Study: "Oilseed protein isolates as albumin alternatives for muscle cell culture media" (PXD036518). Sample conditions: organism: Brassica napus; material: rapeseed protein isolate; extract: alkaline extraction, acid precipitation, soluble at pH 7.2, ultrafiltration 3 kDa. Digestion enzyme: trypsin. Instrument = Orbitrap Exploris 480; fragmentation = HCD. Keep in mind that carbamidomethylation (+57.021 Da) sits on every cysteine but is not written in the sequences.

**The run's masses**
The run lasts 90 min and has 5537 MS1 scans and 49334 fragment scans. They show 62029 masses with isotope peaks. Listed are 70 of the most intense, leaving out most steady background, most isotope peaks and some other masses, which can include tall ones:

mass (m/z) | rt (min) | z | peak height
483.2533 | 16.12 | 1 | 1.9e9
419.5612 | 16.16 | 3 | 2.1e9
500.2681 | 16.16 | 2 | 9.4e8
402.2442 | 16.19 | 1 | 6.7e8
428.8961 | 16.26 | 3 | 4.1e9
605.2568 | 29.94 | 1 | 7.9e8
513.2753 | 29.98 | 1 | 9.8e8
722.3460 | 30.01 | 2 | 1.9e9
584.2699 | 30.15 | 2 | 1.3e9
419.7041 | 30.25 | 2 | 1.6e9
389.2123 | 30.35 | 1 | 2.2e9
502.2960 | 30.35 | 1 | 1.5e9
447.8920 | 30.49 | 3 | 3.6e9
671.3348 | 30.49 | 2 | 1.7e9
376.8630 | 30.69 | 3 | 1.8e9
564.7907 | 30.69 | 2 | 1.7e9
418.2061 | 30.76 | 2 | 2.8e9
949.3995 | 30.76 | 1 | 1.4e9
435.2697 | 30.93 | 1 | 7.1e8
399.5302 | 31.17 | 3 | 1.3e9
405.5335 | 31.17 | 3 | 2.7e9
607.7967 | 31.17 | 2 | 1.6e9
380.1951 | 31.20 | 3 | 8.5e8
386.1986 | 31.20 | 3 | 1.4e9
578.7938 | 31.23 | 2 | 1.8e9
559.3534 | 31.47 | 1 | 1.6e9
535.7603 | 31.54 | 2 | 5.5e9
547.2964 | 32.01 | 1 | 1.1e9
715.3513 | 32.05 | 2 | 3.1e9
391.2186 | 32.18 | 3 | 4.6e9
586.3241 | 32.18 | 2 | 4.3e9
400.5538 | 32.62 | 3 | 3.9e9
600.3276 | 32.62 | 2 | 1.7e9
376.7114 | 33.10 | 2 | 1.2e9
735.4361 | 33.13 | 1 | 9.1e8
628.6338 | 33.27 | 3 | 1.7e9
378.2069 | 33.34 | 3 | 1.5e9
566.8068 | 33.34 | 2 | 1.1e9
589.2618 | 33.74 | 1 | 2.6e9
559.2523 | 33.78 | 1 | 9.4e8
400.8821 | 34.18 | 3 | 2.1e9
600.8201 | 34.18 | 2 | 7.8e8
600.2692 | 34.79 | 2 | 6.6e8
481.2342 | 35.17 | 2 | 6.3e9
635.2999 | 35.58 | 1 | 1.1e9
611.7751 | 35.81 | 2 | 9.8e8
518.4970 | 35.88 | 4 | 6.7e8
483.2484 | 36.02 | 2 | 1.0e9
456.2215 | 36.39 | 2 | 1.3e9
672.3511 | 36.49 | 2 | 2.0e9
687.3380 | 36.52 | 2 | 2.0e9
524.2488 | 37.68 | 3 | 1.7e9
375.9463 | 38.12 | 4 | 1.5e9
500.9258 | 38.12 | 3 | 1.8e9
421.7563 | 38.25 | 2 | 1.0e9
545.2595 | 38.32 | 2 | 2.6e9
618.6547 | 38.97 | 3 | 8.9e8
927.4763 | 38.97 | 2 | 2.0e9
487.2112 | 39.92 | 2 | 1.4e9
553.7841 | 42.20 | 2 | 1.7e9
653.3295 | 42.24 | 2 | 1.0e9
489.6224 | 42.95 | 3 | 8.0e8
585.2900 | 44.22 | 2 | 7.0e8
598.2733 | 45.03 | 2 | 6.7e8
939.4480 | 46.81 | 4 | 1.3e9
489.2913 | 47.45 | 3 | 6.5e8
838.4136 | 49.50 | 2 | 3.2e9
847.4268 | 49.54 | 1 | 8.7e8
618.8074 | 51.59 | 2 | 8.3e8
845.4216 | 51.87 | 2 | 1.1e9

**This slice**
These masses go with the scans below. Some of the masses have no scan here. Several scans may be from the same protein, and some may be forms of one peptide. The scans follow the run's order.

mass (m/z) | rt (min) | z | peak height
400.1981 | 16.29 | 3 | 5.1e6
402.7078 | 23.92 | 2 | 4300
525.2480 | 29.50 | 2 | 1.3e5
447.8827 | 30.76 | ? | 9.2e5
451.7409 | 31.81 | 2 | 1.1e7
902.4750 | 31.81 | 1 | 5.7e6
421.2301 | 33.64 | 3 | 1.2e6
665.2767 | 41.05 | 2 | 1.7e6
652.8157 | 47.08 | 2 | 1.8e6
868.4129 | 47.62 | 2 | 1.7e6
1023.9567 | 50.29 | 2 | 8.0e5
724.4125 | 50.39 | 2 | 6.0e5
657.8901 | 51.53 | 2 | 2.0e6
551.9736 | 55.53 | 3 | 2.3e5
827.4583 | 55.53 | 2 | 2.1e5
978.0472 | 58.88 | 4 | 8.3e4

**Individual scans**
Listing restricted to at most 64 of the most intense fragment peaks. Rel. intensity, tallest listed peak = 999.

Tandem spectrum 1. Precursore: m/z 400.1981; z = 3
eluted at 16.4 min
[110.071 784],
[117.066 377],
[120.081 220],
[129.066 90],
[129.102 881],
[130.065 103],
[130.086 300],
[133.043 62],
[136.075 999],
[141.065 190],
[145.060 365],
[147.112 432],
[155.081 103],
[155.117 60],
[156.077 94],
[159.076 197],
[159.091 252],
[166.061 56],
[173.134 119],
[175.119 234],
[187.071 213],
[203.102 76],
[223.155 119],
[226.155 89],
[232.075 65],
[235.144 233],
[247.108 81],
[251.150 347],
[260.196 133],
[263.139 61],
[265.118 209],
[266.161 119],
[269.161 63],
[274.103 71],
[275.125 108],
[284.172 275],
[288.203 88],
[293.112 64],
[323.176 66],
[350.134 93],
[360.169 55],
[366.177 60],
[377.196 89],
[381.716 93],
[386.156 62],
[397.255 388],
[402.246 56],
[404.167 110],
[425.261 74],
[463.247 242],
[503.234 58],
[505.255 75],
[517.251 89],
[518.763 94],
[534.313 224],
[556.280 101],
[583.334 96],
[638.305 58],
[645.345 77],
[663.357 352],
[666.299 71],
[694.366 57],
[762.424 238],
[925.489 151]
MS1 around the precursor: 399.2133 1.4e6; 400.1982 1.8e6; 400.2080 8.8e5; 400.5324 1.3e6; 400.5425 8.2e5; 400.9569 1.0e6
Candidates:
#1 SGEYVEHHLK [0.99]
Marked peaks:
| m/z | ion |
|---|---|
| 110.071 | immonium H |
| 117.066 | a2 |
| 129.102 | y1-H2O |
| 130.086 | y1-NH3 |
| 136.075 | immonium Y |
| 145.060 | b2 |
| 147.112 | y1 |
| 159.076 | int GE-CO |
| 187.071 | int GE |
| 223.155 | int HL-CO |
| 235.144 | int YV-CO |
| 251.150 | int HL |
| 260.196 | y2 |
| 263.139 | int YV |
| 265.118 | int EY-CO |
| 274.103 | b3 |
| 275.125 | int HH |
| 293.112 | int EY |
| 323.176 | y5-H2O^2 |
| 350.134 | int GEY |
| 366.177 | int VEH |
| 381.716 | y6^2 |
| 386.156 | int EHH-H2O |
| 397.255 | y3 |
| 404.167 | int EHH |
| 463.247 | y7^2 |
| 503.234 | int VEHH |
| 517.251 | int EHHL |
| 518.763 | y8-H2O^2 |
| 534.313 | y4 |
| 556.280 | y9^2 |
| 645.345 | y5-H2O |
| 663.357 | y5 |
| 762.424 | y6 |
| 925.489 | y7 |

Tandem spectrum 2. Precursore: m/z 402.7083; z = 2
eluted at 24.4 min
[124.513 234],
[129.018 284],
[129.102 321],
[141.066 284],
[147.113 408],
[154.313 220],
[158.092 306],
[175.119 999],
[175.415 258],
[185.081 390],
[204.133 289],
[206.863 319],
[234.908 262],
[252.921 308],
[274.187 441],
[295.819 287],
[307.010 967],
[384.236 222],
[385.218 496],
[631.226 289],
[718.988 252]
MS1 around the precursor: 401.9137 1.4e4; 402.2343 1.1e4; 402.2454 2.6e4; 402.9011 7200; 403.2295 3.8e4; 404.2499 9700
Candidates: unidentified

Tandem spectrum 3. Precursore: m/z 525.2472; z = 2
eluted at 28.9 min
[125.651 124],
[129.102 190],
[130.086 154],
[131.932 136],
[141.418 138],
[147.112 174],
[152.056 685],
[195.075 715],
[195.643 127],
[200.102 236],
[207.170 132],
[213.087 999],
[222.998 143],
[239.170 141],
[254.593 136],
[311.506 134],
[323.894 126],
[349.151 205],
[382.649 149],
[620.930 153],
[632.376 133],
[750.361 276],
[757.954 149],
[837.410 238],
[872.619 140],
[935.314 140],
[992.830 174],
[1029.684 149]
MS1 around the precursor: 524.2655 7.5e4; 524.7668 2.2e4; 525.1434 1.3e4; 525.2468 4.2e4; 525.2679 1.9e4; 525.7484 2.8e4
Candidates: no peptide assigned

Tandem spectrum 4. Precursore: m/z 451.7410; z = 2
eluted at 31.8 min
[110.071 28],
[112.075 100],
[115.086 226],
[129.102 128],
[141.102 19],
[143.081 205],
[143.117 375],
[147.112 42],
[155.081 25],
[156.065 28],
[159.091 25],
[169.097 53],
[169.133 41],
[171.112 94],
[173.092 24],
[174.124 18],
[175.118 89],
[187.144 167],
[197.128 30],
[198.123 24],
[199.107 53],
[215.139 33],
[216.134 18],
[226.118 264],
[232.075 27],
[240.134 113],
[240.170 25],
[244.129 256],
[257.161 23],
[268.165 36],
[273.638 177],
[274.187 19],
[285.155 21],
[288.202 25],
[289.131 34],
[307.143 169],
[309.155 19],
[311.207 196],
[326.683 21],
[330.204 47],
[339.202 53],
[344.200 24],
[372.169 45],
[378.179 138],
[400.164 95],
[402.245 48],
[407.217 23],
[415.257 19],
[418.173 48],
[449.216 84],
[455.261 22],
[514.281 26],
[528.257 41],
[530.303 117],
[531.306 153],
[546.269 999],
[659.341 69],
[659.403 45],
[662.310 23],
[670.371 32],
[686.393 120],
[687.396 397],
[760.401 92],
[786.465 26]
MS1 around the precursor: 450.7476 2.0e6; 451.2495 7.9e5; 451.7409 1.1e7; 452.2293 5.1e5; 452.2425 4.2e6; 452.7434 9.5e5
Candidates:
#1 AATLPAACK [0.99]
Marked peaks:
| m/z | ion |
|---|---|
| 115.086 | a2 |
| 129.102 | y1-H2O |
| 141.102 | int PA-CO |
| 143.081 | b2 |
| 147.112 | y1 |
| 155.081 | int AT-H2O |
| 169.097 | int PA |
| 173.092 | int AT |
| 187.144 | int TL-CO |
| 197.128 | int TL-H2O |
| 215.139 | int TL |
| 216.134 | a3 |
| 226.118 | b3-H2O |
| 232.075 | int AC |
| 240.134 | int PAA |
| 244.129 | b3 |
| 273.638 | y5^2 |
| 289.131 | y2-H2O |
| 307.143 | y2 |
| 339.202 | b4-H2O |
| 378.179 | y3 |
| 400.164 | int PAAC |
| 407.217 | y8-H2O^2 |
| 449.216 | y4 |
| 546.269 | y5 |
| 760.401 | y7 |

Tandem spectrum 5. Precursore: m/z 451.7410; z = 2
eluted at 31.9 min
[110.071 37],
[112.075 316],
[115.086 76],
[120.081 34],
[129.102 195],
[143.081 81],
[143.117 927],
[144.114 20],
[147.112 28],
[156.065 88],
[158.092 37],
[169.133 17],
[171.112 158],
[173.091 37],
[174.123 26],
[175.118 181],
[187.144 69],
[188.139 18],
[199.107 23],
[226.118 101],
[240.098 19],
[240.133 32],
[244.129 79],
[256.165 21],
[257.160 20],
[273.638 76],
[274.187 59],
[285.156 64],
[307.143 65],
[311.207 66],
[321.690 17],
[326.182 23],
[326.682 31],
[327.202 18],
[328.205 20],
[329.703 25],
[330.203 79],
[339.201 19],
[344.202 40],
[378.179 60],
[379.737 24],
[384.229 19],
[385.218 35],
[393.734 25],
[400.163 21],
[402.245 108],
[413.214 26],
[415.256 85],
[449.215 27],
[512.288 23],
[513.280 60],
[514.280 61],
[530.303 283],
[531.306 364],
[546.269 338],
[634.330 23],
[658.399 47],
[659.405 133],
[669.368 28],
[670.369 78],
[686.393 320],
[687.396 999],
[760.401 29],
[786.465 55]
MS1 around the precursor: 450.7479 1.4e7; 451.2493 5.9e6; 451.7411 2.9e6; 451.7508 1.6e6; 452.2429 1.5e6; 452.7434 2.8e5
Same precursor as scan 4 and at about the same time. The peaks in common include scan 4's b3, y1, y2, y3, y4, y5, y5^2 and y7.
Candidates:
#1 AATLPAACK [0.99]
Marked peaks:
| m/z | ion |
|---|---|
| 115.086 | a2 |
| 129.102 | y1-H2O |
| 143.081 | b2 |
| 147.112 | y1 |
| 226.118 | b3-H2O |
| 244.129 | b3 |
| 273.638 | y5^2 |
| 307.143 | y2 |
| 339.201 | b4-H2O |
| 378.179 | y3 |
| 449.215 | y4 |
| 546.269 | y5 |
| 760.401 | y7 |

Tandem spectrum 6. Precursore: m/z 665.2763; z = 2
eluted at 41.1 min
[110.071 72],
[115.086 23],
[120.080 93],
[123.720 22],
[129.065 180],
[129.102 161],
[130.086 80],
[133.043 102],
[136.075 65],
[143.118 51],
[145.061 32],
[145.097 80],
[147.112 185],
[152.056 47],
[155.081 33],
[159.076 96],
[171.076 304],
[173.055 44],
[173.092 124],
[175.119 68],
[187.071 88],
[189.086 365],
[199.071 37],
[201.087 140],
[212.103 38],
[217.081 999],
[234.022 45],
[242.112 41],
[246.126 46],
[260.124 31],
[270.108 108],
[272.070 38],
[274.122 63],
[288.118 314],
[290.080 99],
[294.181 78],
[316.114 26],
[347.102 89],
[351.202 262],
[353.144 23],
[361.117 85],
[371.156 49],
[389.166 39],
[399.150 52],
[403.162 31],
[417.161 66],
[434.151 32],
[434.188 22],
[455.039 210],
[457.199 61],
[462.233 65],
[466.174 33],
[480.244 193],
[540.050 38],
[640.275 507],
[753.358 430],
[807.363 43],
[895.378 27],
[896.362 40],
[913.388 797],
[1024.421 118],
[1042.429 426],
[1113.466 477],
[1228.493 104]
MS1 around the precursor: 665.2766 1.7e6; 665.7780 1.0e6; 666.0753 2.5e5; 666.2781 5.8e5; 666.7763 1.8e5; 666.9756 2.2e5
Candidates:
#1 TDAECLCEGFK [0.99]
Marked peaks:
| m/z | ion |
|---|---|
| 120.080 | immonium F |
| 129.102 | y1-H2O |
| 130.086 | y1-NH3 |
| 133.043 | immonium C(cam) |
| 147.112 | y1 |
| 159.076 | int DA-CO |
| 173.092 | int AE-CO |
| 187.071 | int DA |
| 189.086 | a2 |
| 199.071 | b2-H2O |
| 201.087 | int AE |
| 217.081 | b2 |
| 246.126 | int CL-CO |
| 260.124 | a3 |
| 270.108 | b3-H2O |
| 272.070 | int EC-H2O |
| 274.122 | int CL |
| 288.118 | b3 |
| 290.080 | int EC |
| 294.181 | y2 |
| 316.114 | int DAE |
| 347.102 | int CEG |
| 351.202 | y3 |
| 361.117 | int AEC |
| 389.166 | a4 |
| 399.150 | b4-H2O |
| 403.162 | int ECL |
| 417.161 | b4 |
| 434.151 | int CLC |
| 457.199 | y7^2 |
| 462.233 | y4-H2O |
| 480.244 | y4 |
| 640.275 | y5 |
| 753.358 | y6 |
| 895.378 | y7-H2O |
| 896.362 | y7-NH3 |
| 913.388 | y7 |
| 1024.421 | y8-H2O |
| 1042.429 | y8 |
| 1113.466 | y9 |
| 1228.493 | y10 |

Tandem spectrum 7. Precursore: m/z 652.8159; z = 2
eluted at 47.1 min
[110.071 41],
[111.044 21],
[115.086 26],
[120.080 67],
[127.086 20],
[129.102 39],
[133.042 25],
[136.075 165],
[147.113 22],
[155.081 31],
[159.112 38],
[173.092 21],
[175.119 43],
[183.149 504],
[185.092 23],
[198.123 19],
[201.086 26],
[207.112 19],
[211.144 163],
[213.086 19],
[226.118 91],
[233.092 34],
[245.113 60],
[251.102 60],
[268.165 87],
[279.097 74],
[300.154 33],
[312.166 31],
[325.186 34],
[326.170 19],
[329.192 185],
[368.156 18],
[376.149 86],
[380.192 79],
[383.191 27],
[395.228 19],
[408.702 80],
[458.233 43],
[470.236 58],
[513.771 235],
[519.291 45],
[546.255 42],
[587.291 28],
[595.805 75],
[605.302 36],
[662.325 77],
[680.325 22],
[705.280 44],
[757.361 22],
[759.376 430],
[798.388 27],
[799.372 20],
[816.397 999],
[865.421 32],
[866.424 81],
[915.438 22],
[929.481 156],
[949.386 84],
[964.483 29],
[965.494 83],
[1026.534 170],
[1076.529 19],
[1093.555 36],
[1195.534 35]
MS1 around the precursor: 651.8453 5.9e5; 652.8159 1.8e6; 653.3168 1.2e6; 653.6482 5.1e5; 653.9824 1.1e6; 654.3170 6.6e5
Candidates:
#1 YDPIGPGFEPGR [0.99]
Marked peaks:
| m/z | ion |
|---|---|
| 120.080 | immonium F |
| 127.086 | int GP-CO |
| 136.075 | immonium Y |
| 155.081 | int GP |
| 175.119 | y1 |
| 183.149 | int PI-CO |
| 185.092 | int DP-CO |
| 211.144 | int PI |
| 213.086 | int DP |
| 251.102 | a2 |
| 268.165 | int PIG |
| 279.097 | b2 |
| 312.166 | y3-NH3 |
| 325.186 | int IGPG |
| 326.170 | int DPI |
| 329.192 | y3 |
| 376.149 | b3 |
| 380.192 | y7^2 |
| 383.191 | int DPIG |
| 408.702 | y8^2 |
| 458.233 | y4 |
| 513.771 | y10^2 |
| 546.255 | b5 |
| 587.291 | y5-H2O |
| 605.302 | y5 |
| 662.325 | y6 |
| 759.376 | y7 |
| 798.388 | y8-H2O |
| 799.372 | y8-NH3 |
| 816.397 | y8 |
| 929.481 | y9 |
| 1026.534 | y10 |

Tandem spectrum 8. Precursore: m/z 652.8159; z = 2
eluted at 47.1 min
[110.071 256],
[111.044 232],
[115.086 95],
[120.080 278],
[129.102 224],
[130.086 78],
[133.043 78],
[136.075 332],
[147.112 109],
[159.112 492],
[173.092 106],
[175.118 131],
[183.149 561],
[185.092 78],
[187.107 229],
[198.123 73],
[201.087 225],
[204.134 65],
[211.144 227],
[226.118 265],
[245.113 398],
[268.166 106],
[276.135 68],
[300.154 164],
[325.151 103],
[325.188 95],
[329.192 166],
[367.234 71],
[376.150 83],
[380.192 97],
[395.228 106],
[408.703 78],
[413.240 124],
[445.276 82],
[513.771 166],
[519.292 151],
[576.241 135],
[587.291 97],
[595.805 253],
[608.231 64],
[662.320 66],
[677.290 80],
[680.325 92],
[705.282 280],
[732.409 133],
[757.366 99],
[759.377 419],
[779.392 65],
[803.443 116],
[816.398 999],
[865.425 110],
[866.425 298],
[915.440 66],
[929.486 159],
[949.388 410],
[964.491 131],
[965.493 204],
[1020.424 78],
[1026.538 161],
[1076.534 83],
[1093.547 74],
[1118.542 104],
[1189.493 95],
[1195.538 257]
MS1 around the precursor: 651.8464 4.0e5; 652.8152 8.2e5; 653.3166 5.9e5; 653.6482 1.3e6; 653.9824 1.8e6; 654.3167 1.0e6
Same precursor as scan 7 and at about the same time. Shared peaks include scan 7's y6, y7, y7^2, y8, y8^2, y9, y10 and y10^2.
Candidates:
#1 YDPIGPGFEPGR [0.99]
Marked peaks:
| m/z | ion |
|---|---|
| 120.080 | immonium F |
| 136.075 | immonium Y |
| 175.118 | y1 |
| 268.166 | int PIG |
| 325.188 | int IGPG |
| 329.192 | y3 |
| 376.150 | b3 |
| 380.192 | y7^2 |
| 408.703 | y8^2 |
| 513.771 | y10^2 |
| 587.291 | y5-H2O |
| 662.320 | y6 |
| 759.377 | y7 |
| 816.398 | y8 |
| 929.486 | y9 |
| 1026.538 | y10 |

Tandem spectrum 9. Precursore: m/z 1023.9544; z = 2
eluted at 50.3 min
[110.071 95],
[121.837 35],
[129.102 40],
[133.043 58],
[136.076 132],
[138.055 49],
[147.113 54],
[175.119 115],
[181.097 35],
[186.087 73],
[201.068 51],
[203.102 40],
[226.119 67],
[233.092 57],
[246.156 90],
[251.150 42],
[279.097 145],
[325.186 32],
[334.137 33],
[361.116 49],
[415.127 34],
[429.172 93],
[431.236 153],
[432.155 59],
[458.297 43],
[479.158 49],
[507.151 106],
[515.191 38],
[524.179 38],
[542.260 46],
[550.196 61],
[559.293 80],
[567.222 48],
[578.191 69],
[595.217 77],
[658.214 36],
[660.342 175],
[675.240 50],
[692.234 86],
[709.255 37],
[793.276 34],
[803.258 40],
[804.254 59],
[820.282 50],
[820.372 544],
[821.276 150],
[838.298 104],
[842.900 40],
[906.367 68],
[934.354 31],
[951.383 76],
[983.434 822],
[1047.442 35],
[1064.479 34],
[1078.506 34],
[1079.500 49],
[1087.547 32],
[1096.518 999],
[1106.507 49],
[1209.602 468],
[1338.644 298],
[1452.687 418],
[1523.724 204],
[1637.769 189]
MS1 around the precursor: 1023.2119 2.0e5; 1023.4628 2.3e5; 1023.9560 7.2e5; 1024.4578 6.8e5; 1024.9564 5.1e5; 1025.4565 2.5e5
Candidates: no peptide assigned

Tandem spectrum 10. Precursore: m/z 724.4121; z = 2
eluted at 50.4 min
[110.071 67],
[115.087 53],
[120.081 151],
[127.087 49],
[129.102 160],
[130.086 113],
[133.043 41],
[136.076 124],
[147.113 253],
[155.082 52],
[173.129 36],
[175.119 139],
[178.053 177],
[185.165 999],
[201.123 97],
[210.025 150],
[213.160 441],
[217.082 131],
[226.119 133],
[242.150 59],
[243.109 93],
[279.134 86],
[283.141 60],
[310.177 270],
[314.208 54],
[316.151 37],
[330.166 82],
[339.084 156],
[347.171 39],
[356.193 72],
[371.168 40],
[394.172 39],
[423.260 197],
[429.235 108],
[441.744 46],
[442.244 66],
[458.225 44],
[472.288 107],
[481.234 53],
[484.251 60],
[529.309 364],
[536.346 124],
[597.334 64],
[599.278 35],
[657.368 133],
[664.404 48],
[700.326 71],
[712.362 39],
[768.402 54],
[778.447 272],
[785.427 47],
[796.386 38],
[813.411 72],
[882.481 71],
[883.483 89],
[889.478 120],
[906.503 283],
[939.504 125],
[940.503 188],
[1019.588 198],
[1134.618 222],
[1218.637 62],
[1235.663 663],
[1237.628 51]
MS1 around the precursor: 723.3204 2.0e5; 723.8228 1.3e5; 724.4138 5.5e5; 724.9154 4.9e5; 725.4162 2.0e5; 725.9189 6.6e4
Candidates:
#1 LVTDLQNQILYK [0.99]
Marked peaks:
| m/z | ion |
|---|---|
| 129.102 | y1-H2O |
| 130.086 | y1-NH3 |
| 136.076 | immonium Y |
| 147.113 | y1 |
| 173.129 | int VT-CO |
| 185.165 | a2 |
| 201.123 | int VT |
| 213.160 | b2 |
| 217.082 | int TD |
| 242.150 | int LQ |
| 243.109 | int QN |
| 310.177 | y2 |
| 314.208 | b3 |
| 316.151 | int VTD |
| 330.166 | int TDL |
| 356.193 | int LQN |
| 371.168 | int QNQ |
| 423.260 | y3 |
| 429.235 | b4 |
| 458.225 | int TDLQ |
| 484.251 | int LQNQ |
| 536.346 | y4 |
| 664.404 | y5 |
| 778.447 | y6 |
| 889.478 | y7-NH3 |
| 906.503 | y7 |
| 1019.588 | y8 |
| 1134.618 | y9 |
| 1218.637 | y10-NH3 |
| 1235.663 | y10 |

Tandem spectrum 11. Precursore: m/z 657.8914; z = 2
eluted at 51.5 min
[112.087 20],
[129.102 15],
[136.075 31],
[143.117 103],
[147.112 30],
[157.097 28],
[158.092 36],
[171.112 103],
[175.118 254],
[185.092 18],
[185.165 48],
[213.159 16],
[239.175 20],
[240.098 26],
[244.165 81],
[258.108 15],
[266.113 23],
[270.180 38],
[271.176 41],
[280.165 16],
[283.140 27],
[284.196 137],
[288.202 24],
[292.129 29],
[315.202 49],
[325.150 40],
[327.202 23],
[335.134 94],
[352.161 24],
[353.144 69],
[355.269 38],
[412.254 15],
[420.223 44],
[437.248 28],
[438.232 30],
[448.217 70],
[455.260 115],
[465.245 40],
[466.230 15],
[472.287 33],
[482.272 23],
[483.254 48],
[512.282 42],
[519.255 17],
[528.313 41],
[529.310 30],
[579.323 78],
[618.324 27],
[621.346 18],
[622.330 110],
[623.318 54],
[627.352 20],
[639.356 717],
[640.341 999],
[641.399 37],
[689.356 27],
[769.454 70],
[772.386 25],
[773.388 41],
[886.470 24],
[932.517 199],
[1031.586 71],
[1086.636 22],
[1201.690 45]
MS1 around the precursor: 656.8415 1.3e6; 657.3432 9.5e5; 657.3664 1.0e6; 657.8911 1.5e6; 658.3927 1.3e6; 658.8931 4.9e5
Candidates:
#1 IGLVYQINVAPK [0.99]
Marked peaks:
| m/z | ion |
|---|---|
| 129.102 | y1-H2O |
| 136.075 | immonium Y |
| 143.117 | a2 |
| 147.112 | y1 |
| 171.112 | b2 |
| 244.165 | y2 |
| 270.180 | int GLV |
| 284.196 | b3 |
| 315.202 | y3 |
| 327.202 | int INV |
| 455.260 | int QINV |
| 519.255 | int YQIN |
| 528.313 | y5 |
| 641.399 | y6 |
| 769.454 | y7 |
| 932.517 | y8 |
| 1031.586 | y9 |
| 1201.690 | y11 |

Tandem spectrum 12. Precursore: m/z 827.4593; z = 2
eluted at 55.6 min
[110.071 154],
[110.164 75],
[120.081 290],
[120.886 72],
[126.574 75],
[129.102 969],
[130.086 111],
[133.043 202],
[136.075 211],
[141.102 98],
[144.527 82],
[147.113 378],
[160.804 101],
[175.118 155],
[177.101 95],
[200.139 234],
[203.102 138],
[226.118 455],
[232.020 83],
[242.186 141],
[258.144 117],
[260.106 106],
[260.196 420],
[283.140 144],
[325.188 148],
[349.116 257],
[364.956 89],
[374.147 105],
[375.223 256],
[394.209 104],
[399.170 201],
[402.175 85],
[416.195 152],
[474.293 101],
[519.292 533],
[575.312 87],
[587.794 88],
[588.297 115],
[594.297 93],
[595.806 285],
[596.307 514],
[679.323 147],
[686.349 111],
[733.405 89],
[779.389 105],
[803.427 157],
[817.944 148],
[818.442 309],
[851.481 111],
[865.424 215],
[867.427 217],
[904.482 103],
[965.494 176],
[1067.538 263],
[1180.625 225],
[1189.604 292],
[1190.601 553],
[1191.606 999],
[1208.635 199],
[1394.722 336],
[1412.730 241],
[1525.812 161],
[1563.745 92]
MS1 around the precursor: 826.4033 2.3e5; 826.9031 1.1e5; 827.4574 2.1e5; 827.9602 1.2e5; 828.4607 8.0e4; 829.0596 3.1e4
Candidates:
#1 KLGFEEVTYIVDLK [0.99]
Marked peaks:
| m/z | ion |
|---|---|
| 120.081 | immonium F |
| 129.102 | y1-H2O |
| 130.086 | y1-NH3 |
| 136.075 | immonium Y |
| 147.113 | y1 |
| 242.186 | b2 |
| 260.196 | y2 |
| 375.223 | y3 |
| 474.293 | y4 |
| 575.312 | b5 |
| 596.307 | y10-NH3^2 |
| 686.349 | b6-H2O |
| 733.405 | y6-NH3 |
| 803.427 | b7 |
| 818.442 | precursor-H2O^2 |
| 851.481 | y7 |
| 904.482 | b8 |
| 1067.538 | b9 |
| 1180.625 | b10 |
| 1191.606 | y10-NH3 |
| 1208.635 | y10 |
| 1394.722 | b12 |
| 1412.730 | y12 |
| 1525.812 | y13 |

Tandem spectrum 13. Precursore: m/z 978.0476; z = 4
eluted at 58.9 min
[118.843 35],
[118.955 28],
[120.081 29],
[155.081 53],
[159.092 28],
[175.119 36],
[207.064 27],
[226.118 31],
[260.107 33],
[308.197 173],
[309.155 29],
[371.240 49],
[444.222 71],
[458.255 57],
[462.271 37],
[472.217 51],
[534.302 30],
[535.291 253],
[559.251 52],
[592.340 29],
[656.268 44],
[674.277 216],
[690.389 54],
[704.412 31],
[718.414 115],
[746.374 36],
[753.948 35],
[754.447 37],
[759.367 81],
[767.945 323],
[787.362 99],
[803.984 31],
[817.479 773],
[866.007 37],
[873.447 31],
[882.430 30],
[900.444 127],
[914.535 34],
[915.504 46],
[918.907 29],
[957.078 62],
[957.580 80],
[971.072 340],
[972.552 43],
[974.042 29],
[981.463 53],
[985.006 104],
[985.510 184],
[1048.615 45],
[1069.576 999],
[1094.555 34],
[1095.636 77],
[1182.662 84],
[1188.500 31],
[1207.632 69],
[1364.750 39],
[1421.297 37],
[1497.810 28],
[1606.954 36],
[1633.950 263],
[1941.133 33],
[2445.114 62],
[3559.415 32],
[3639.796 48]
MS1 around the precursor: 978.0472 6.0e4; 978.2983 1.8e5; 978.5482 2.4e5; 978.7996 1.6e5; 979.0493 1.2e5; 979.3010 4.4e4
Candidates:
#1 RPVPLGPQIHPSGVVVPPIPGPGYSDLIPGPGAGVYPVR [0.90]
Marked peaks:
| m/z | ion |
|---|---|
| 155.081 | int GP |
| 175.119 | y1 |
| 226.118 | int PQ |
| 308.197 | int PPI |
| 309.155 | int PGPG |
| 371.240 | y3 |
| 458.255 | y9^2 |
| 462.271 | int PPIPG |
| 472.217 | int PGPGY |
| 534.302 | y4 |
| 535.291 | y11^2 |
| 559.251 | int PGPGYS |
| 690.389 | y6 |
| 718.414 | b14^2 |
| 767.945 | b15^2 |
| 817.479 | b16^2 |
| 866.007 | b17^2 |
| 914.535 | b18^2 |
| 915.504 | y9 |
| 971.072 | b19^2 |
| 985.006 | y20^2 |
| 985.510 | y20^2 13C |
| 1069.576 | y11 |
| 1095.636 | b10 |
| 1182.662 | y12 |
| 1497.810 | y15 |
| 1633.950 | b16 |
| 1941.133 | b19 |

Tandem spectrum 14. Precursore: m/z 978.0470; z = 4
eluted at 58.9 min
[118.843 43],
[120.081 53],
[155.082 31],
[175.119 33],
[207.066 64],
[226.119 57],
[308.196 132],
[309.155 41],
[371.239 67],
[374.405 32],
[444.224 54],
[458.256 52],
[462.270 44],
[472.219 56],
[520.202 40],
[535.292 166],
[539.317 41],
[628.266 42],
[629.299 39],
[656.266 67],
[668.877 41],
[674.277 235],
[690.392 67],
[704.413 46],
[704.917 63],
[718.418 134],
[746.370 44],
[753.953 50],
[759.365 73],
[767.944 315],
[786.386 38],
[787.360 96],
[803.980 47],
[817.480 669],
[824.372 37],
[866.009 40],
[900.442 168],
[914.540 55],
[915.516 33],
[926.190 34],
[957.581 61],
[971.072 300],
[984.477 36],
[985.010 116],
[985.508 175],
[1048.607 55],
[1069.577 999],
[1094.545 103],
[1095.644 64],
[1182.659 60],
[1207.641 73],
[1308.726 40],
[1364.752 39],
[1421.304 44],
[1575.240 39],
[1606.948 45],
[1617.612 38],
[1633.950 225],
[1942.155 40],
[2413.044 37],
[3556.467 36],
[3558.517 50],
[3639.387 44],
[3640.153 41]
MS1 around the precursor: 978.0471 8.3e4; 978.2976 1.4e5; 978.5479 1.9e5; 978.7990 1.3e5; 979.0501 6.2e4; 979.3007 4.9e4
Same precursor as scan 13 and at about the same time. Shared peaks include scan 13's y1, y3, y6, y9^2, y11, y11^2, y12 and y20^2.
Candidates:
#1 RPVPLGPQIHPSGVVVPPIPGPGYSDLIPGPGAGVYPVR [0.90]
Marked peaks:
| m/z | ion |
|---|---|
| 155.082 | int GP |
| 175.119 | y1 |
| 226.119 | int PQ |
| 308.196 | int PPI |
| 309.155 | int PGPG |
| 371.239 | y3 |
| 458.256 | y9^2 |
| 462.270 | int PPIPG |
| 472.219 | int PGPGY |
| 520.202 | int PGYSD |
| 535.292 | y11^2 |
| 539.317 | b10-H2O^2 |
| 668.877 | b13^2 |
| 690.392 | y6 |
| 718.418 | b14^2 |
| 767.944 | b15^2 |
| 817.480 | b16^2 |
| 866.009 | b17^2 |
| 914.540 | b18^2 |
| 971.072 | b19^2 |
| 985.010 | y20^2 |
| 985.508 | y20^2 13C |
| 1069.577 | y11 |
| 1095.644 | b10 |
| 1182.659 | y12 |
| 1633.950 | b16 |

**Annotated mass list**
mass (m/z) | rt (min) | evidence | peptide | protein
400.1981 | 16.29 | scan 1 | SGEYVEHHLK | Calnexin homolog (A0ABQ7XCY3)
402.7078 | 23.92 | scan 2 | unknown | -
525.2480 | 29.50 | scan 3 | unknown | -
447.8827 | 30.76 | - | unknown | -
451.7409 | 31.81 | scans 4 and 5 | AATLPAACK | Bifunctional inhibitor/plant lipid transfer protein/seed storage helical domain-containing protein (A0ABQ8EHN9)
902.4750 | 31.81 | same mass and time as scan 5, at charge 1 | AATLPAACK | Bifunctional inhibitor/plant lipid transfer protein/seed storage helical domain-containing protein (A0ABQ8EHN9)
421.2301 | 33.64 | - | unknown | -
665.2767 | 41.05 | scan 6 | TDAECLCEGFK | Bifunctional inhibitor/plant lipid transfer protein/seed storage helical domain-containing protein (A0ABQ8EHN9)
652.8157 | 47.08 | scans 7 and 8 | YDPIGPGFEPGR | PI31 proteasome regulator N-terminal domain-containing protein (A0ABQ8CQS7)
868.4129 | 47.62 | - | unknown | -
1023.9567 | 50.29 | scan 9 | unknown | -
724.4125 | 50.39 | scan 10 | LVTDLQNQILYK | PI31 proteasome regulator N-terminal domain-containing protein (A0ABQ8CQS7)
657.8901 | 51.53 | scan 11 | IGLVYQINVAPK | BnaA09g15760D protein (A0A078IQZ6)
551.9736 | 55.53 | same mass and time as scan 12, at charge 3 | KLGFEEVTYIVDLK | BnaA09g15760D protein (A0A078IQZ6)
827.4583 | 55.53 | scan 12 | KLGFEEVTYIVDLK | BnaA09g15760D protein (A0A078IQZ6)
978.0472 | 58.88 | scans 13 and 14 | RPVPLGPQIHPSGVVVPPIPGPGYSDLIPGPGAGVYPVR | PI31 proteasome regulator N-terminal domain-containing protein (A0ABQ8CQS7)

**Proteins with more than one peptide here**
- Scans 4, 5 and 6: 2 peptides of Bifunctional inhibitor/plant lipid transfer protein/seed storage helical domain-containing protein (HID58_007729, A0ABQ8EHN9). These scans cover residues 76-86 and 100-108 of its 179 residues.
- Scans 7, 8, 10, 13 and 14: 3 peptides of PI31 proteasome regulator N-terminal domain-containing protein (HID58_026405, A0ABQ8CQS7). These scans cover residues 150-161, 191-229 and 272-283 of its 311 residues.
- Scans 11 and 12: 2 peptides of BnaA09g15760D protein (BnaA09g15760D, A0A078IQZ6). These scans cover residues 31-56 of its 123 residues.